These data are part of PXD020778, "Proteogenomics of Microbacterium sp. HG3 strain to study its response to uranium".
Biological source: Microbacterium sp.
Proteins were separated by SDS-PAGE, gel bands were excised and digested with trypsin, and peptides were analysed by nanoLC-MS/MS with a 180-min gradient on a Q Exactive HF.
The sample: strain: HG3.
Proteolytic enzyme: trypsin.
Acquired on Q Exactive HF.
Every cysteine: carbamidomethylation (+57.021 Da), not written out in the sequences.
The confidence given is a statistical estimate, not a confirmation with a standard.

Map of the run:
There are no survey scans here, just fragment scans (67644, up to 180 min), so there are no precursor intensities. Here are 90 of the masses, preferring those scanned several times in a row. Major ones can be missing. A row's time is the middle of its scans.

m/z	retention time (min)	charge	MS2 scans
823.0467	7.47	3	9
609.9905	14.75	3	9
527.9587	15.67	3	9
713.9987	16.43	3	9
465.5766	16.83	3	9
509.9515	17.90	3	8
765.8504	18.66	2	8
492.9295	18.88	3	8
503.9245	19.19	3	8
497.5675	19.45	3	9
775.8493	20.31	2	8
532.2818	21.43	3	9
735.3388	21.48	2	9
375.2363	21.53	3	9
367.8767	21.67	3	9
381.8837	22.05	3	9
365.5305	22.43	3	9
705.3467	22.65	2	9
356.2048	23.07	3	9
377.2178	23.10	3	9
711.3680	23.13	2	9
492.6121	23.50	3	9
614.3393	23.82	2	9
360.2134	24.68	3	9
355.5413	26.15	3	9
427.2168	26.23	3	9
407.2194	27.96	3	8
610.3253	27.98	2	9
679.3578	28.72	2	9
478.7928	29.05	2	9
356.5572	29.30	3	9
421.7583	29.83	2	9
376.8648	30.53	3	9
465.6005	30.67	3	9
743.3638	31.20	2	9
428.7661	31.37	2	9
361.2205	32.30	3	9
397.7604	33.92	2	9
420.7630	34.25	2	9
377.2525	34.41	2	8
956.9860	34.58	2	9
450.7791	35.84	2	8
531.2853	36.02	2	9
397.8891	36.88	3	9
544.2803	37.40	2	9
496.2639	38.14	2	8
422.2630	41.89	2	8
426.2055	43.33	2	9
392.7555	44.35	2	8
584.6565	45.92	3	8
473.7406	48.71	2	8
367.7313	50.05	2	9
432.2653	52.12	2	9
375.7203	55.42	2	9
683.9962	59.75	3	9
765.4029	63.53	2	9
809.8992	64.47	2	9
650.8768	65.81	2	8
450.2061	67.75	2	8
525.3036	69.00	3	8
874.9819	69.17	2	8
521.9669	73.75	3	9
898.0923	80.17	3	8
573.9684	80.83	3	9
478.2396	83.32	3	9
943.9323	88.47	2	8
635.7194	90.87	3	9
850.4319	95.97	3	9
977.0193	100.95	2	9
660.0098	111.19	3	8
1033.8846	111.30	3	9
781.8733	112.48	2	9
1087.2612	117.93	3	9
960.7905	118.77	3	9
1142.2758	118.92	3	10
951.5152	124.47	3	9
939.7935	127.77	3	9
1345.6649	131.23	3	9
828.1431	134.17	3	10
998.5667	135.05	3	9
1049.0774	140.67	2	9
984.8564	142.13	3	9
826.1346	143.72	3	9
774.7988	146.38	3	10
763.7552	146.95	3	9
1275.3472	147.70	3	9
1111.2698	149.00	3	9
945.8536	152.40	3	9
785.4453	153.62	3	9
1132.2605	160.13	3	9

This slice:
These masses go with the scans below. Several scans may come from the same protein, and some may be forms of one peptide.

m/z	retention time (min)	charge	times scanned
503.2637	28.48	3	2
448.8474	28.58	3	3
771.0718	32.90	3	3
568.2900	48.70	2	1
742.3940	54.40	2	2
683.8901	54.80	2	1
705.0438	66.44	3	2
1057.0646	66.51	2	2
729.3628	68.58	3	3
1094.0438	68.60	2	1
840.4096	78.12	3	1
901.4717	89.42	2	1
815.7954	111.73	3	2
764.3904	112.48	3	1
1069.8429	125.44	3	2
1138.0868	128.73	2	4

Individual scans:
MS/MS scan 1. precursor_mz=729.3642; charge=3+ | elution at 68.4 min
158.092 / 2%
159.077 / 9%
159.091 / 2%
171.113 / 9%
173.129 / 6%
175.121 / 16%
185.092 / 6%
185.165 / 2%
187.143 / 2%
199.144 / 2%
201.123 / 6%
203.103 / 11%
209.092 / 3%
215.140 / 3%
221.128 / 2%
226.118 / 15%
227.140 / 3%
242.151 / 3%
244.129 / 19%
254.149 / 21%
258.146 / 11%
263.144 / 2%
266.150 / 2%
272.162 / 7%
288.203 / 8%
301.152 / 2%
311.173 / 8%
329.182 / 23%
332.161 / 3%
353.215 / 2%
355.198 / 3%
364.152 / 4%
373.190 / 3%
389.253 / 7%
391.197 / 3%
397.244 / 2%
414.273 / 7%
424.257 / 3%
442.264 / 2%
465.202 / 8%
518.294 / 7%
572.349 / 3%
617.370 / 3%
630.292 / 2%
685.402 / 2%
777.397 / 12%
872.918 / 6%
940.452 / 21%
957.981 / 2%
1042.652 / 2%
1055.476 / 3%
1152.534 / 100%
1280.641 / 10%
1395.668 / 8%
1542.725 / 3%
Fragment assignments: 158.092: y1-NH3; 159.077: b2; 171.113: int. LG; 173.129: int. SL-CO; 175.121: y1; 185.092: int. TT-H2O; 187.143: int. IT-CO; 201.123: int. SL; 203.103: int. TT; 215.140: int. IT; 244.129: int. DK; 254.149: b3-H2O; 258.146: int. SLG; 272.162: b3; 288.203: y2; 311.173: b4-H2O; 329.182: b4; 364.152: int. TFD; 389.253: y3; 391.197: int. FDK; 414.273: a5; 424.257: b5-H2O; 442.264: b5; 465.202: int. TTFD; 518.294: y4; 617.370: y5; 777.397: y6; 872.918: y14^2+; 940.452: y7; 957.981: y16^2+; 1055.476: y8; 1152.534: y9; 1280.641: y10; 1395.668: y11; 1542.725: y12
Assignment: ASLGITTFDKPDYCVETLR [99%]

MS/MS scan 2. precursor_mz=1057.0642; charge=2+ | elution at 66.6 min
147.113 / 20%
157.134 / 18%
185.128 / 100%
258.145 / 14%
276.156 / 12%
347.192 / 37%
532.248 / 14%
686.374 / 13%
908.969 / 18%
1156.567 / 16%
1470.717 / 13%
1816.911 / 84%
Fragment assignments: 147.113: y1; 157.134: a2; 185.128: b2; 258.145: y2-H2O; 276.156: y2; 347.192: y3; 686.374: y6; 1156.567: y10; 1470.717: y13
Assignment: ALIPTFGEKLNENPELAEK [90%]

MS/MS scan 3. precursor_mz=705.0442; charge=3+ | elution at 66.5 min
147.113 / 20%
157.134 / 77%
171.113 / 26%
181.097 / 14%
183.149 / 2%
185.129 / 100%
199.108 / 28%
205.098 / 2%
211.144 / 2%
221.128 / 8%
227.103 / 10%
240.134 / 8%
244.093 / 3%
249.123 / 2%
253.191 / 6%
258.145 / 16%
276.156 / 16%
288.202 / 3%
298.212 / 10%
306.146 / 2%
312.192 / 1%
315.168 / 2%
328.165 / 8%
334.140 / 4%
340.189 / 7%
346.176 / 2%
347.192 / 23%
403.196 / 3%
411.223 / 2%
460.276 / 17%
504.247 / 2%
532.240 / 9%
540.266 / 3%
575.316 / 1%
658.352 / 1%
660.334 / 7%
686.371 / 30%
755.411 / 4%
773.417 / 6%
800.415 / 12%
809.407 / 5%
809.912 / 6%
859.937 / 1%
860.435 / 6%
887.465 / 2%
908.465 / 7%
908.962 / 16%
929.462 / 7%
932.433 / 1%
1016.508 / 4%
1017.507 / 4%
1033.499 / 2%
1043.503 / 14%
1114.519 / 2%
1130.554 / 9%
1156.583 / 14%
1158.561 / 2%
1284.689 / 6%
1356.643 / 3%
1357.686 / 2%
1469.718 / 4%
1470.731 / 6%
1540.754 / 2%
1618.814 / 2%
The same neutral mass as scan 2, at another charge and at about the same time. Recurring here: that scan's b2, y1, y2, y3, y6, y10 and y13.
Fragment assignments: 147.113: y1; 157.134: a2; 171.113: int. PT-CO; 181.097: int. PT-H2O; 183.149: int. IP-CO; 185.129: b2; 199.108: int. PT; 205.098: int. FG; 211.144: int. IP; 221.128: int. TF-CO; 227.103: int. PE; 244.093: int. NE; 249.123: int. TF; 258.145: y2-H2O; 276.156: y2; 298.212: b3; 306.146: int. TFG; 312.192: int. IPT; 315.168: int. GEK; 328.165: int. PTF-H2O; 334.140: int. FGE; 340.189: int. PEL; 346.176: int. PTF; 347.192: y3; 403.196: int. PTFG; 411.223: int. PELA; 460.276: y4; 532.240: int. PTFGE; 540.266: int. PELAE; 660.334: int. PTFGEK; 686.371: y6; 800.415: y7; 809.407: y14^2+; 809.912: y14^2+ isotope; 859.937: y15^2+; 908.465: y16^2+; 929.462: y8; 1043.503: y9; 1156.583: y10; 1284.689: y11; 1470.731: y13
Assignment: ALIPTFGEKLNENPELAEK [99%]

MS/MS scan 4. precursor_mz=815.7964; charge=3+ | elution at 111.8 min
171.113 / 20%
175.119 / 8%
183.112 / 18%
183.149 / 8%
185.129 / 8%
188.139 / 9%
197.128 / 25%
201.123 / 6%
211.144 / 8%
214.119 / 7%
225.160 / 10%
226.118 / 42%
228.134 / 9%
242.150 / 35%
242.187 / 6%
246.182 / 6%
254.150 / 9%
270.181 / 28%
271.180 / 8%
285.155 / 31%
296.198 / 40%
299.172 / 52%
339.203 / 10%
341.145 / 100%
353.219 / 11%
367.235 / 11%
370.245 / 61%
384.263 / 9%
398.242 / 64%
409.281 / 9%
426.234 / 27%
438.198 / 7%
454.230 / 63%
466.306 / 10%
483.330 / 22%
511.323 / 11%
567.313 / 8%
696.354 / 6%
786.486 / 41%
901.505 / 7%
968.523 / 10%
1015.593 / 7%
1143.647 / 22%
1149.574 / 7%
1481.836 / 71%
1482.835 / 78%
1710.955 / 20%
Fragment assignments: 242.150: b3; 246.182: y2; 270.181: int. LGV; 271.180: a4; 299.172: b4; 339.203: int. LPQ; 341.145: int. PQD; 367.235: int. GVLP; 370.245: a5; 398.242: b5; 454.230: int. LPQD; 483.330: a6; 511.323: b6; 696.354: int. PLQELD; 786.486: y7; 901.505: y8; 1143.647: y10; 1481.836: y13; 1482.835: y13 isotope
Assignment: GALGVLPQDLPLQELDAAIREVK [90%]

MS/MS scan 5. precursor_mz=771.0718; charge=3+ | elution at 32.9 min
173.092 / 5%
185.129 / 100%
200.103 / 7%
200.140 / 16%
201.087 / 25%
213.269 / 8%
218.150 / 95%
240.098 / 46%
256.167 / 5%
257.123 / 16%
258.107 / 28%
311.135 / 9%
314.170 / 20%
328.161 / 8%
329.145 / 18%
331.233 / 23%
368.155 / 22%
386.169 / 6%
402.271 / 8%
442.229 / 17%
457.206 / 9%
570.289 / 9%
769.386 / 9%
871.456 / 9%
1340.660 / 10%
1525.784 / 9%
Fragment assignments: 173.092: int. AE-CO; 185.129: b2; 200.103: int. QA; 200.140: y2-H2O; 201.087: int. AE; 218.150: y2; 240.098: int. EQ-H2O; 256.167: int. AAI; 257.123: int. QQ; 258.107: int. EQ; 311.135: int. AEQ-H2O; 314.170: b3; 328.161: int. QQA; 329.145: int. AEQ; 331.233: y3; 368.155: int. EQQ-H2O; 386.169: int. EQQ; 402.271: y4; 442.229: b4; 457.206: int. AEQQ; 570.289: b5; 769.386: b7; 871.456: y18^2+; 1525.784: y16-NH3
Assignment: IAEQQAQADKARAEGEAAAAIAK [90%]

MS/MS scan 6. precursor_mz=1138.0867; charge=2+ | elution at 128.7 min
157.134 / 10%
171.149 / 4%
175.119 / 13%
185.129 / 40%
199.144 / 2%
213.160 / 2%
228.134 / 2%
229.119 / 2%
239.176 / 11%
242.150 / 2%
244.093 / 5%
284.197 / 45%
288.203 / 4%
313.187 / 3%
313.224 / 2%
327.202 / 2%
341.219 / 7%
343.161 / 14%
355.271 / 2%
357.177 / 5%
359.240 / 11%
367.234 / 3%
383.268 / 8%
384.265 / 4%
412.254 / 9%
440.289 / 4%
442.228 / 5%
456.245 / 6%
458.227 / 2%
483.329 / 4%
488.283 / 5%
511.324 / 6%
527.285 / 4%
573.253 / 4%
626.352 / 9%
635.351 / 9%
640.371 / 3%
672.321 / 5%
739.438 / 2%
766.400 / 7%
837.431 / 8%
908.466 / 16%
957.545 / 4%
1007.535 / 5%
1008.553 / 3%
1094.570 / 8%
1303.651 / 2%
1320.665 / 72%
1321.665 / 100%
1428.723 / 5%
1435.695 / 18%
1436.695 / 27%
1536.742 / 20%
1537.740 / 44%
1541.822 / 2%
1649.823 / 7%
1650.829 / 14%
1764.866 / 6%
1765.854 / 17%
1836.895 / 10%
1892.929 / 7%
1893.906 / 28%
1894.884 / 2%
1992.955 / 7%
Fragment assignments: 157.134: a2; 171.149: int. VV-CO; 175.119: y1; 185.129: b2; 199.144: int. VV; 213.160: int. LV; 228.134: int. VGA; 229.119: int. DL; 242.150: int. VAA; 244.093: int. GAD; 284.197: b3; 288.203: y2; 327.202: int. VVGA; 343.161: int. VGAD; 355.271: a4; 357.177: int. GADL; 359.240: y3; 383.268: b4; 440.289: b5; 483.329: a6; 488.283: y4; 511.324: b6; 626.352: b7; 635.351: y5; 739.438: b8; 766.400: y6; 837.431: y7; 908.466: y8; 1007.535: y9; 1094.570: y10; 1303.651: y12-NH3; 1320.665: y12; 1321.665: y12 isotope; 1435.695: y13; 1436.695: y13 isotope; 1536.742: y14; 1649.823: y15; 1764.866: y16; 1892.929: y18
Assignment: ALVVGADLTDPESVAAMFEAIR [99%]

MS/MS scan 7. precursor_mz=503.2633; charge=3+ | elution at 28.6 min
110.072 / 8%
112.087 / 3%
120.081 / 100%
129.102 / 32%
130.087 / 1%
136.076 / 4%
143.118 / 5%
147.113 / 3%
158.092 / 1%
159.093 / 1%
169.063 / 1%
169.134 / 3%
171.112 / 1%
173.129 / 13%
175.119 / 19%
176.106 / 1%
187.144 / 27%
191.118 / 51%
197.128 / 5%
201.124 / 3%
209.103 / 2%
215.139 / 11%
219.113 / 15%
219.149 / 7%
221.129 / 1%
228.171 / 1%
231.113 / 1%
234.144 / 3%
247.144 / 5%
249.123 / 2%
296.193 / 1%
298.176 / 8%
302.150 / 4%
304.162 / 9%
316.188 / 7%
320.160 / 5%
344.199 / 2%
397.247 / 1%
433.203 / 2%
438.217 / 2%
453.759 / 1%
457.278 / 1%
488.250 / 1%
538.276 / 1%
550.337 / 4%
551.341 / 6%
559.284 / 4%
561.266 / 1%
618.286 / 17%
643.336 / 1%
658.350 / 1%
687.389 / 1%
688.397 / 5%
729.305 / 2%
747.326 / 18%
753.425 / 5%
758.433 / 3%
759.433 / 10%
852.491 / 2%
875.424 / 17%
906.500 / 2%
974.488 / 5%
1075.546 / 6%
Fragment assignments: 112.087: imm(R-NH3); 120.081: imm(F); 158.092: y1-NH3; 173.129: int. TV-CO; 175.119: y1; 187.144: int. TL-CO; 191.118: a2; 197.128: int. TL-H2O; 201.124: int. TV; 215.139: int. TL; 219.113: b2; 221.129: int. FT-CO; 228.171: int. VK; 231.113: int. FT-H2O; 249.123: int. FT; 298.176: int. TLT-H2O; 302.150: b3-H2O; 304.162: y2; 316.188: int. TLT; 320.160: b3; 433.203: y3; 438.217: y7^2+; 538.276: y9^2+; 561.266: y4; 618.286: y5; 747.326: y6; 875.424: y7; 974.488: y8; 1075.546: y9
Assignment: AFTLTVKEGQEER [99%]

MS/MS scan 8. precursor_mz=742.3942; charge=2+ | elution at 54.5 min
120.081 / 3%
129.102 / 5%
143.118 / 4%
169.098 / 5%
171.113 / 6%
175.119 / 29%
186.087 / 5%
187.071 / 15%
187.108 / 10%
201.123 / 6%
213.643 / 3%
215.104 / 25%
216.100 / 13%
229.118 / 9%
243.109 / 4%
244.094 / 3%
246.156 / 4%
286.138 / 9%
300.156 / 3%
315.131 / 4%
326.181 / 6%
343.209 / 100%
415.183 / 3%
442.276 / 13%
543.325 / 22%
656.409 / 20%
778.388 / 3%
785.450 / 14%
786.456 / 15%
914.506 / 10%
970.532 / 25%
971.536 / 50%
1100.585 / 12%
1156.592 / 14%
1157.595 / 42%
Fragment assignments: 143.118: int. LG-CO; 169.098: int. PA; 171.113: int. LG; 175.119: y1; 186.087: int. GQ; 187.071: int. GE; 187.108: a2; 201.123: int. TV; 215.104: b2; 229.118: int. DL; 244.094: int. GEG; 246.156: y2; 286.138: int. DLG; 300.156: int. LGE; 315.131: int. EGQ; 326.181: y3-NH3; 343.209: y3; 415.183: int. DLGE; 442.276: y4; 543.325: y5; 656.409: y6; 785.450: y7; 970.532: y9; 1156.592: y11
Assignment: VDLGEGQELTVPAR [99%]

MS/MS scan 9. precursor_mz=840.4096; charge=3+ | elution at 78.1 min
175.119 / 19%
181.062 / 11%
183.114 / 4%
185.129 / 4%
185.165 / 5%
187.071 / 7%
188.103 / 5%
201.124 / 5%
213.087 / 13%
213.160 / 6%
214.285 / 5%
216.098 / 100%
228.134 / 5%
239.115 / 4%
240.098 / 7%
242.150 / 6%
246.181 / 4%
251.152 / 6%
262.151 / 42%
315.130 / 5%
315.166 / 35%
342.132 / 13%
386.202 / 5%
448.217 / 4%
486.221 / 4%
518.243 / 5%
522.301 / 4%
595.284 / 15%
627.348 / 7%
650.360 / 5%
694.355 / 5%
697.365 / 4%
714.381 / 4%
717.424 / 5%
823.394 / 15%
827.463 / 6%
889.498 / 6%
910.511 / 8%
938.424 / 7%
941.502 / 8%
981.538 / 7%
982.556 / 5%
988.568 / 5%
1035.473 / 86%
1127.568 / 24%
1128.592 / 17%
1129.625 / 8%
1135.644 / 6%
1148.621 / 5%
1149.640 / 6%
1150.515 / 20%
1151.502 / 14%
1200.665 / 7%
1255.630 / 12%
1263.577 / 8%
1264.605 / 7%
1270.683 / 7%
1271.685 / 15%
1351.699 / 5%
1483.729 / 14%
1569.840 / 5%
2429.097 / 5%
Fragment assignments: 175.119: y1; 187.071: int. GE; 201.124: a2; 213.087: int. DP; 216.098: y4-NH3^2+; 228.134: int. LN; 242.150: int. QL; 262.151: y2; 315.130: int. GEQ; 315.166: int. SLN; 342.132: int. PDE; 448.217: y4; 486.221: int. EQLD; 518.243: y9^2+; 595.284: y5; 627.348: b5; 694.355: y6; 714.381: b6; 823.394: y7; 827.463: b7; 938.424: y8; 941.502: b8; 1035.473: y9; 1127.568: b10; 1150.515: y10; 1255.630: b11; 1263.577: y11; 1351.699: b12-NH3; 1483.729: b13
Assignment: EVREISLNGEQLDPDEVFADSR with an M+1 precursor [99%]

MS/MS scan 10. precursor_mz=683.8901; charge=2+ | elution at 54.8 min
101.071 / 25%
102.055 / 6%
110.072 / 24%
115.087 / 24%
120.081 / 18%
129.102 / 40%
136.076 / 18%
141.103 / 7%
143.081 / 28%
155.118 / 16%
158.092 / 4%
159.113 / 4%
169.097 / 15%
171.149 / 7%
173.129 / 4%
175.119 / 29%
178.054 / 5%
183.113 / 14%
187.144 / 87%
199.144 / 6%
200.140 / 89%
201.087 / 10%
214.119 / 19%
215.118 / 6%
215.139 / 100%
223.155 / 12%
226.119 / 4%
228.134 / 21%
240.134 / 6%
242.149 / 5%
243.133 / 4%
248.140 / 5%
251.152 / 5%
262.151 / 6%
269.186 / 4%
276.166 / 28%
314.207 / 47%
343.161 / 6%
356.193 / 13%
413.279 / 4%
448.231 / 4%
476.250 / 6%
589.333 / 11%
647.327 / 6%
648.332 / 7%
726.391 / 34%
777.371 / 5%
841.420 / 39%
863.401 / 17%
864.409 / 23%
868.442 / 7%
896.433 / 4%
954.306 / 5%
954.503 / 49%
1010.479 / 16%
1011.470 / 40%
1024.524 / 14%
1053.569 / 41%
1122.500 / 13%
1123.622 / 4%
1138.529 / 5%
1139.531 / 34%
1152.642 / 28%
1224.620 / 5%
Fragment assignments: 102.055: imm(E); 110.072: imm(H); 158.092: y1-NH3; 171.149: int. VV-CO; 175.119: y1; 187.144: a2; 199.144: int. VV; 201.087: int. AE; 215.139: b2; 223.155: int. HL-CO; 251.152: int. HL; 276.166: y2; 314.207: b3; 413.279: b4; 476.250: y4; 589.333: y5; 726.391: y6; 841.420: y7; 954.503: y8; 1053.569: y9; 1152.642: y10
Assignment: TLVVLDHLAETR [99%]
Probable co-eluting peptide: NIQFSEAQWSR (2+), giving 228.134: b2; 262.151: y2; 356.193: b3; 448.231: y3; 647.327: y5; 863.401: y7; 1010.479: y8; 1138.529: y9

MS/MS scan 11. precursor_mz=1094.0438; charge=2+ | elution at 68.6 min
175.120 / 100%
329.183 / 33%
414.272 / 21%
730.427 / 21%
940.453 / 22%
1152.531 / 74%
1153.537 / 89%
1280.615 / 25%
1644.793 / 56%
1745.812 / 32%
Fragment assignments: 175.120: y1; 329.183: b4; 940.453: y7; 1152.531: y9; 1153.537: y9 isotope; 1280.615: y10
Assignment: ASLGITTFDKPDYCVETLR with an M+1 precursor [90%]

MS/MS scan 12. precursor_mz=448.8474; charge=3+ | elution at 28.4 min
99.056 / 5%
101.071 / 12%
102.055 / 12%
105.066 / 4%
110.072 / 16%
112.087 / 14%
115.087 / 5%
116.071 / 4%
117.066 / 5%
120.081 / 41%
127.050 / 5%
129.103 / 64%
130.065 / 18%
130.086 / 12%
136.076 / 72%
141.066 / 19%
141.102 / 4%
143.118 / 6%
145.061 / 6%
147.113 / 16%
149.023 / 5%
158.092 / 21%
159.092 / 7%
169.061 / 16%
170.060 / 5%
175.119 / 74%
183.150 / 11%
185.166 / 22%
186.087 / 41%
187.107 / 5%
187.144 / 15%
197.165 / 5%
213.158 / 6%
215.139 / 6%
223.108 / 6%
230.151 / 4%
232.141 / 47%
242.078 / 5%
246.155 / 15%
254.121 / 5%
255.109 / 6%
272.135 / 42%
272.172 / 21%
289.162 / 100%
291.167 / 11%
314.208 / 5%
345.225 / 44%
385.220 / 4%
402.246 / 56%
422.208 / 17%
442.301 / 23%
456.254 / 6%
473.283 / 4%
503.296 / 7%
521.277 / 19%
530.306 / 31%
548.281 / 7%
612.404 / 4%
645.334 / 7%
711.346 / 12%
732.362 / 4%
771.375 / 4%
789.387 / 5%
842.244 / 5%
Fragment assignments: none
Assignment: none found
Several fragments fit a peptide of similar m/z: KAYGGAYIVMGSK (3+), giving 147.113: y1; 291.167: y3; 422.208: y4; 521.277: y5; 548.281: b6; 711.346: b7

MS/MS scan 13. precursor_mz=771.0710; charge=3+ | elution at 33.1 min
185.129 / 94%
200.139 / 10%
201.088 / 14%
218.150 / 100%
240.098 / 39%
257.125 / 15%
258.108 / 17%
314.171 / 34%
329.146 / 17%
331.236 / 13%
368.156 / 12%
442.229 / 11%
The same precursor as scan 5 and at about the same time. Shared peaks include that scan's b2, b3, b4, y2 and y3.
Fragment assignments: 185.129: b2; 200.139: y2-H2O; 201.088: int. AE; 218.150: y2; 240.098: int. EQ-H2O; 257.125: int. QQ; 258.108: int. EQ; 314.171: b3; 329.146: int. AEQ; 331.236: y3; 442.229: b4
Assignment: IAEQQAQADKARAEGEAAAAIAK [60%]

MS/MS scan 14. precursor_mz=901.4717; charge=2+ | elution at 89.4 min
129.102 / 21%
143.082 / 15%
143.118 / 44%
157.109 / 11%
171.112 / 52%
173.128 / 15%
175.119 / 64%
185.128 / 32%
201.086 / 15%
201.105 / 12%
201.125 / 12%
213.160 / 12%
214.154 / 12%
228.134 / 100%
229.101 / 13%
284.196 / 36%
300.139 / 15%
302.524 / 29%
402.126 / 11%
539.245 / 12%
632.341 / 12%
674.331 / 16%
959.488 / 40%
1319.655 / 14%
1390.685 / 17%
Fragment assignments: 129.102: y1-H2O; 228.134: b2; 632.341: y5; 959.488: y9; 1319.655: y12; 1390.685: y13
Assignment: LNIAACSLGAAQWALDK [90%]

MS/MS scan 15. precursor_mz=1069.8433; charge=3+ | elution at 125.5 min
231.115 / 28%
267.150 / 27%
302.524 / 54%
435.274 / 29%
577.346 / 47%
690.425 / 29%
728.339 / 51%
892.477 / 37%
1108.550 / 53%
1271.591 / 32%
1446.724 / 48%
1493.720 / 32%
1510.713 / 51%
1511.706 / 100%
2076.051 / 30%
Fragment assignments: 435.274: y3; 577.346: y5; 690.425: y6; 728.339: b7-NH3; 892.477: y8; 1108.550: y10; 1271.591: b12-NH3; 1493.720: y14-NH3; 1510.713: y14; 1511.706: y14 isotope
Assignment: QFNAGNIISDEVFFNPGTM(+15.99)SESDIAAFLR with an M+1 precursor [45%]

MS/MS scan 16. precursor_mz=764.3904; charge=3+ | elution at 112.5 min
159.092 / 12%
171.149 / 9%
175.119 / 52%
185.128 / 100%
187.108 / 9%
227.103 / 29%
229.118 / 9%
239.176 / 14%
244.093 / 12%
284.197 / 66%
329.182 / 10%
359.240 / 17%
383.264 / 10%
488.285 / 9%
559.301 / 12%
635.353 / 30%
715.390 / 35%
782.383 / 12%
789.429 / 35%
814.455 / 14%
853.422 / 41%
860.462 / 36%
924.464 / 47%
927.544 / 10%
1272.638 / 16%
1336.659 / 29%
Against scan 6, the neutral mass is about 15.99 Da heavier. Recurring here: scan 6's b2, b3, b4, y1, y3, y4 and y5. Shifted by that mass: scan 6's y6 to 782.383, y7 to 853.422, y8 to 924.464, y12 to 1336.659.
Fragment assignments: 175.119: y1; 185.128: b2; 187.108: int. SV; 227.103: int. PE; 229.118: int. DL; 244.093: int. GAD; 284.197: b3; 329.182: int. SVAA; 359.240: y3; 383.264: b4; 488.285: y4; 635.353: y5; 782.383: y6; 789.429: y7-CH4SO; 853.422: y7; 860.462: y8-CH4SO; 924.464: y8; 1336.659: y12
Assignment: ALVVGADLTDPESVAAM(+15.99)FEAIR [99%]

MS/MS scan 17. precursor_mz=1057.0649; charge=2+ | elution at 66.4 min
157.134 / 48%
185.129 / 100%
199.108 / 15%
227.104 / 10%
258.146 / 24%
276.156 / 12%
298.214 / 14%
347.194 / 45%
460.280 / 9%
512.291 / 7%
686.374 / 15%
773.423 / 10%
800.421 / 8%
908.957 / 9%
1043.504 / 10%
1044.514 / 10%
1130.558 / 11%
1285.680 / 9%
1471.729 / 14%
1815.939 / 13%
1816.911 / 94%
The same precursor as scan 2 and at about the same time. The peaks in common include that scan's b2, y2, y3 and y6.
Fragment assignments: 157.134: a2; 185.129: b2; 199.108: int. PT; 227.104: int. PE; 258.146: y2-H2O; 276.156: y2; 298.214: b3; 347.194: y3; 460.280: y4; 686.374: y6; 800.421: y7; 1043.504: y9; 1044.514: y9 isotope
Assignment: ALIPTFGEKLNENPELAEK [90%]

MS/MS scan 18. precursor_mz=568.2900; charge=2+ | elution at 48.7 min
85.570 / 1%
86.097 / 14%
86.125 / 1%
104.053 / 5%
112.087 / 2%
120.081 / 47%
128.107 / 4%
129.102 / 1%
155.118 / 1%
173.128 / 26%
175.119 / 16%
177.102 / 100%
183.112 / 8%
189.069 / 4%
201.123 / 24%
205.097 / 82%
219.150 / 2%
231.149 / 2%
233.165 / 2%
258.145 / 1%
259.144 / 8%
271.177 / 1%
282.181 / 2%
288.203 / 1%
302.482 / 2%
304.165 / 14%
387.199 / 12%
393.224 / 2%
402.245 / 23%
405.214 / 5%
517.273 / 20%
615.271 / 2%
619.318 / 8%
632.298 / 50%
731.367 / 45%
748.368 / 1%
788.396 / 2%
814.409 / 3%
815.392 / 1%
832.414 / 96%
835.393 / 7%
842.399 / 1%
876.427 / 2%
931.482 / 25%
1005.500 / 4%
Fragment assignments: 86.097: imm(L/I); 112.087: imm(R-NH3); 120.081: imm(F); 173.128: int. VT-CO; 175.119: y1; 177.102: a2; 183.112: int. VT-H2O; 201.123: int. VT; 205.097: b2; 271.177: y2-NH3; 288.203: y2; 304.165: b3; 387.199: b4-H2O; 402.245: y3; 405.214: b4; 517.273: y4; 615.271: y5-NH3; 632.298: y5; 731.367: y6; 814.409: y7-H2O; 815.392: y7-NH3; 832.414: y7; 931.482: y8
Assignment: GFVTVDDNLR [99%]
Probable co-eluting peptide: MGLSEPEAFR (2+), giving 189.069: b2; 393.224: y3; 619.318: y5; 835.393: y7; 1005.500: y9

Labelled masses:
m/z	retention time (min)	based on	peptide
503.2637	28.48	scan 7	AFTLTVKEGQEER
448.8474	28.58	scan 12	unlabelled
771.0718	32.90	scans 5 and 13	IAEQQAQADKARAEGEAAAAIAK
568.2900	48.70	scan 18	GFVTVDDNLR
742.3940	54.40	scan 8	VDLGEGQELTVPAR
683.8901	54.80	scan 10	TLVVLDHLAETR
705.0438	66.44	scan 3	ALIPTFGEKLNENPELAEK
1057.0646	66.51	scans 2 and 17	ALIPTFGEKLNENPELAEK
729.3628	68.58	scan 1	ASLGITTFDKPDYCVETLR
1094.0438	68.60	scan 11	ASLGITTFDKPDYCVETLR with an M+1 precursor
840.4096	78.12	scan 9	EVREISLNGEQLDPDEVFADSR with an M+1 precursor
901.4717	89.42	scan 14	LNIAACSLGAAQWALDK
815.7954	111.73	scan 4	GALGVLPQDLPLQELDAAIREVK
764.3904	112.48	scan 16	ALVVGADLTDPESVAAM(+15.99)FEAIR
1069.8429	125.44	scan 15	QFNAGNIISDEVFFNPGTM(+15.99)SESDIAAFLR with an M+1 precursor (only a guess)
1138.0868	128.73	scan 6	ALVVGADLTDPESVAAMFEAIR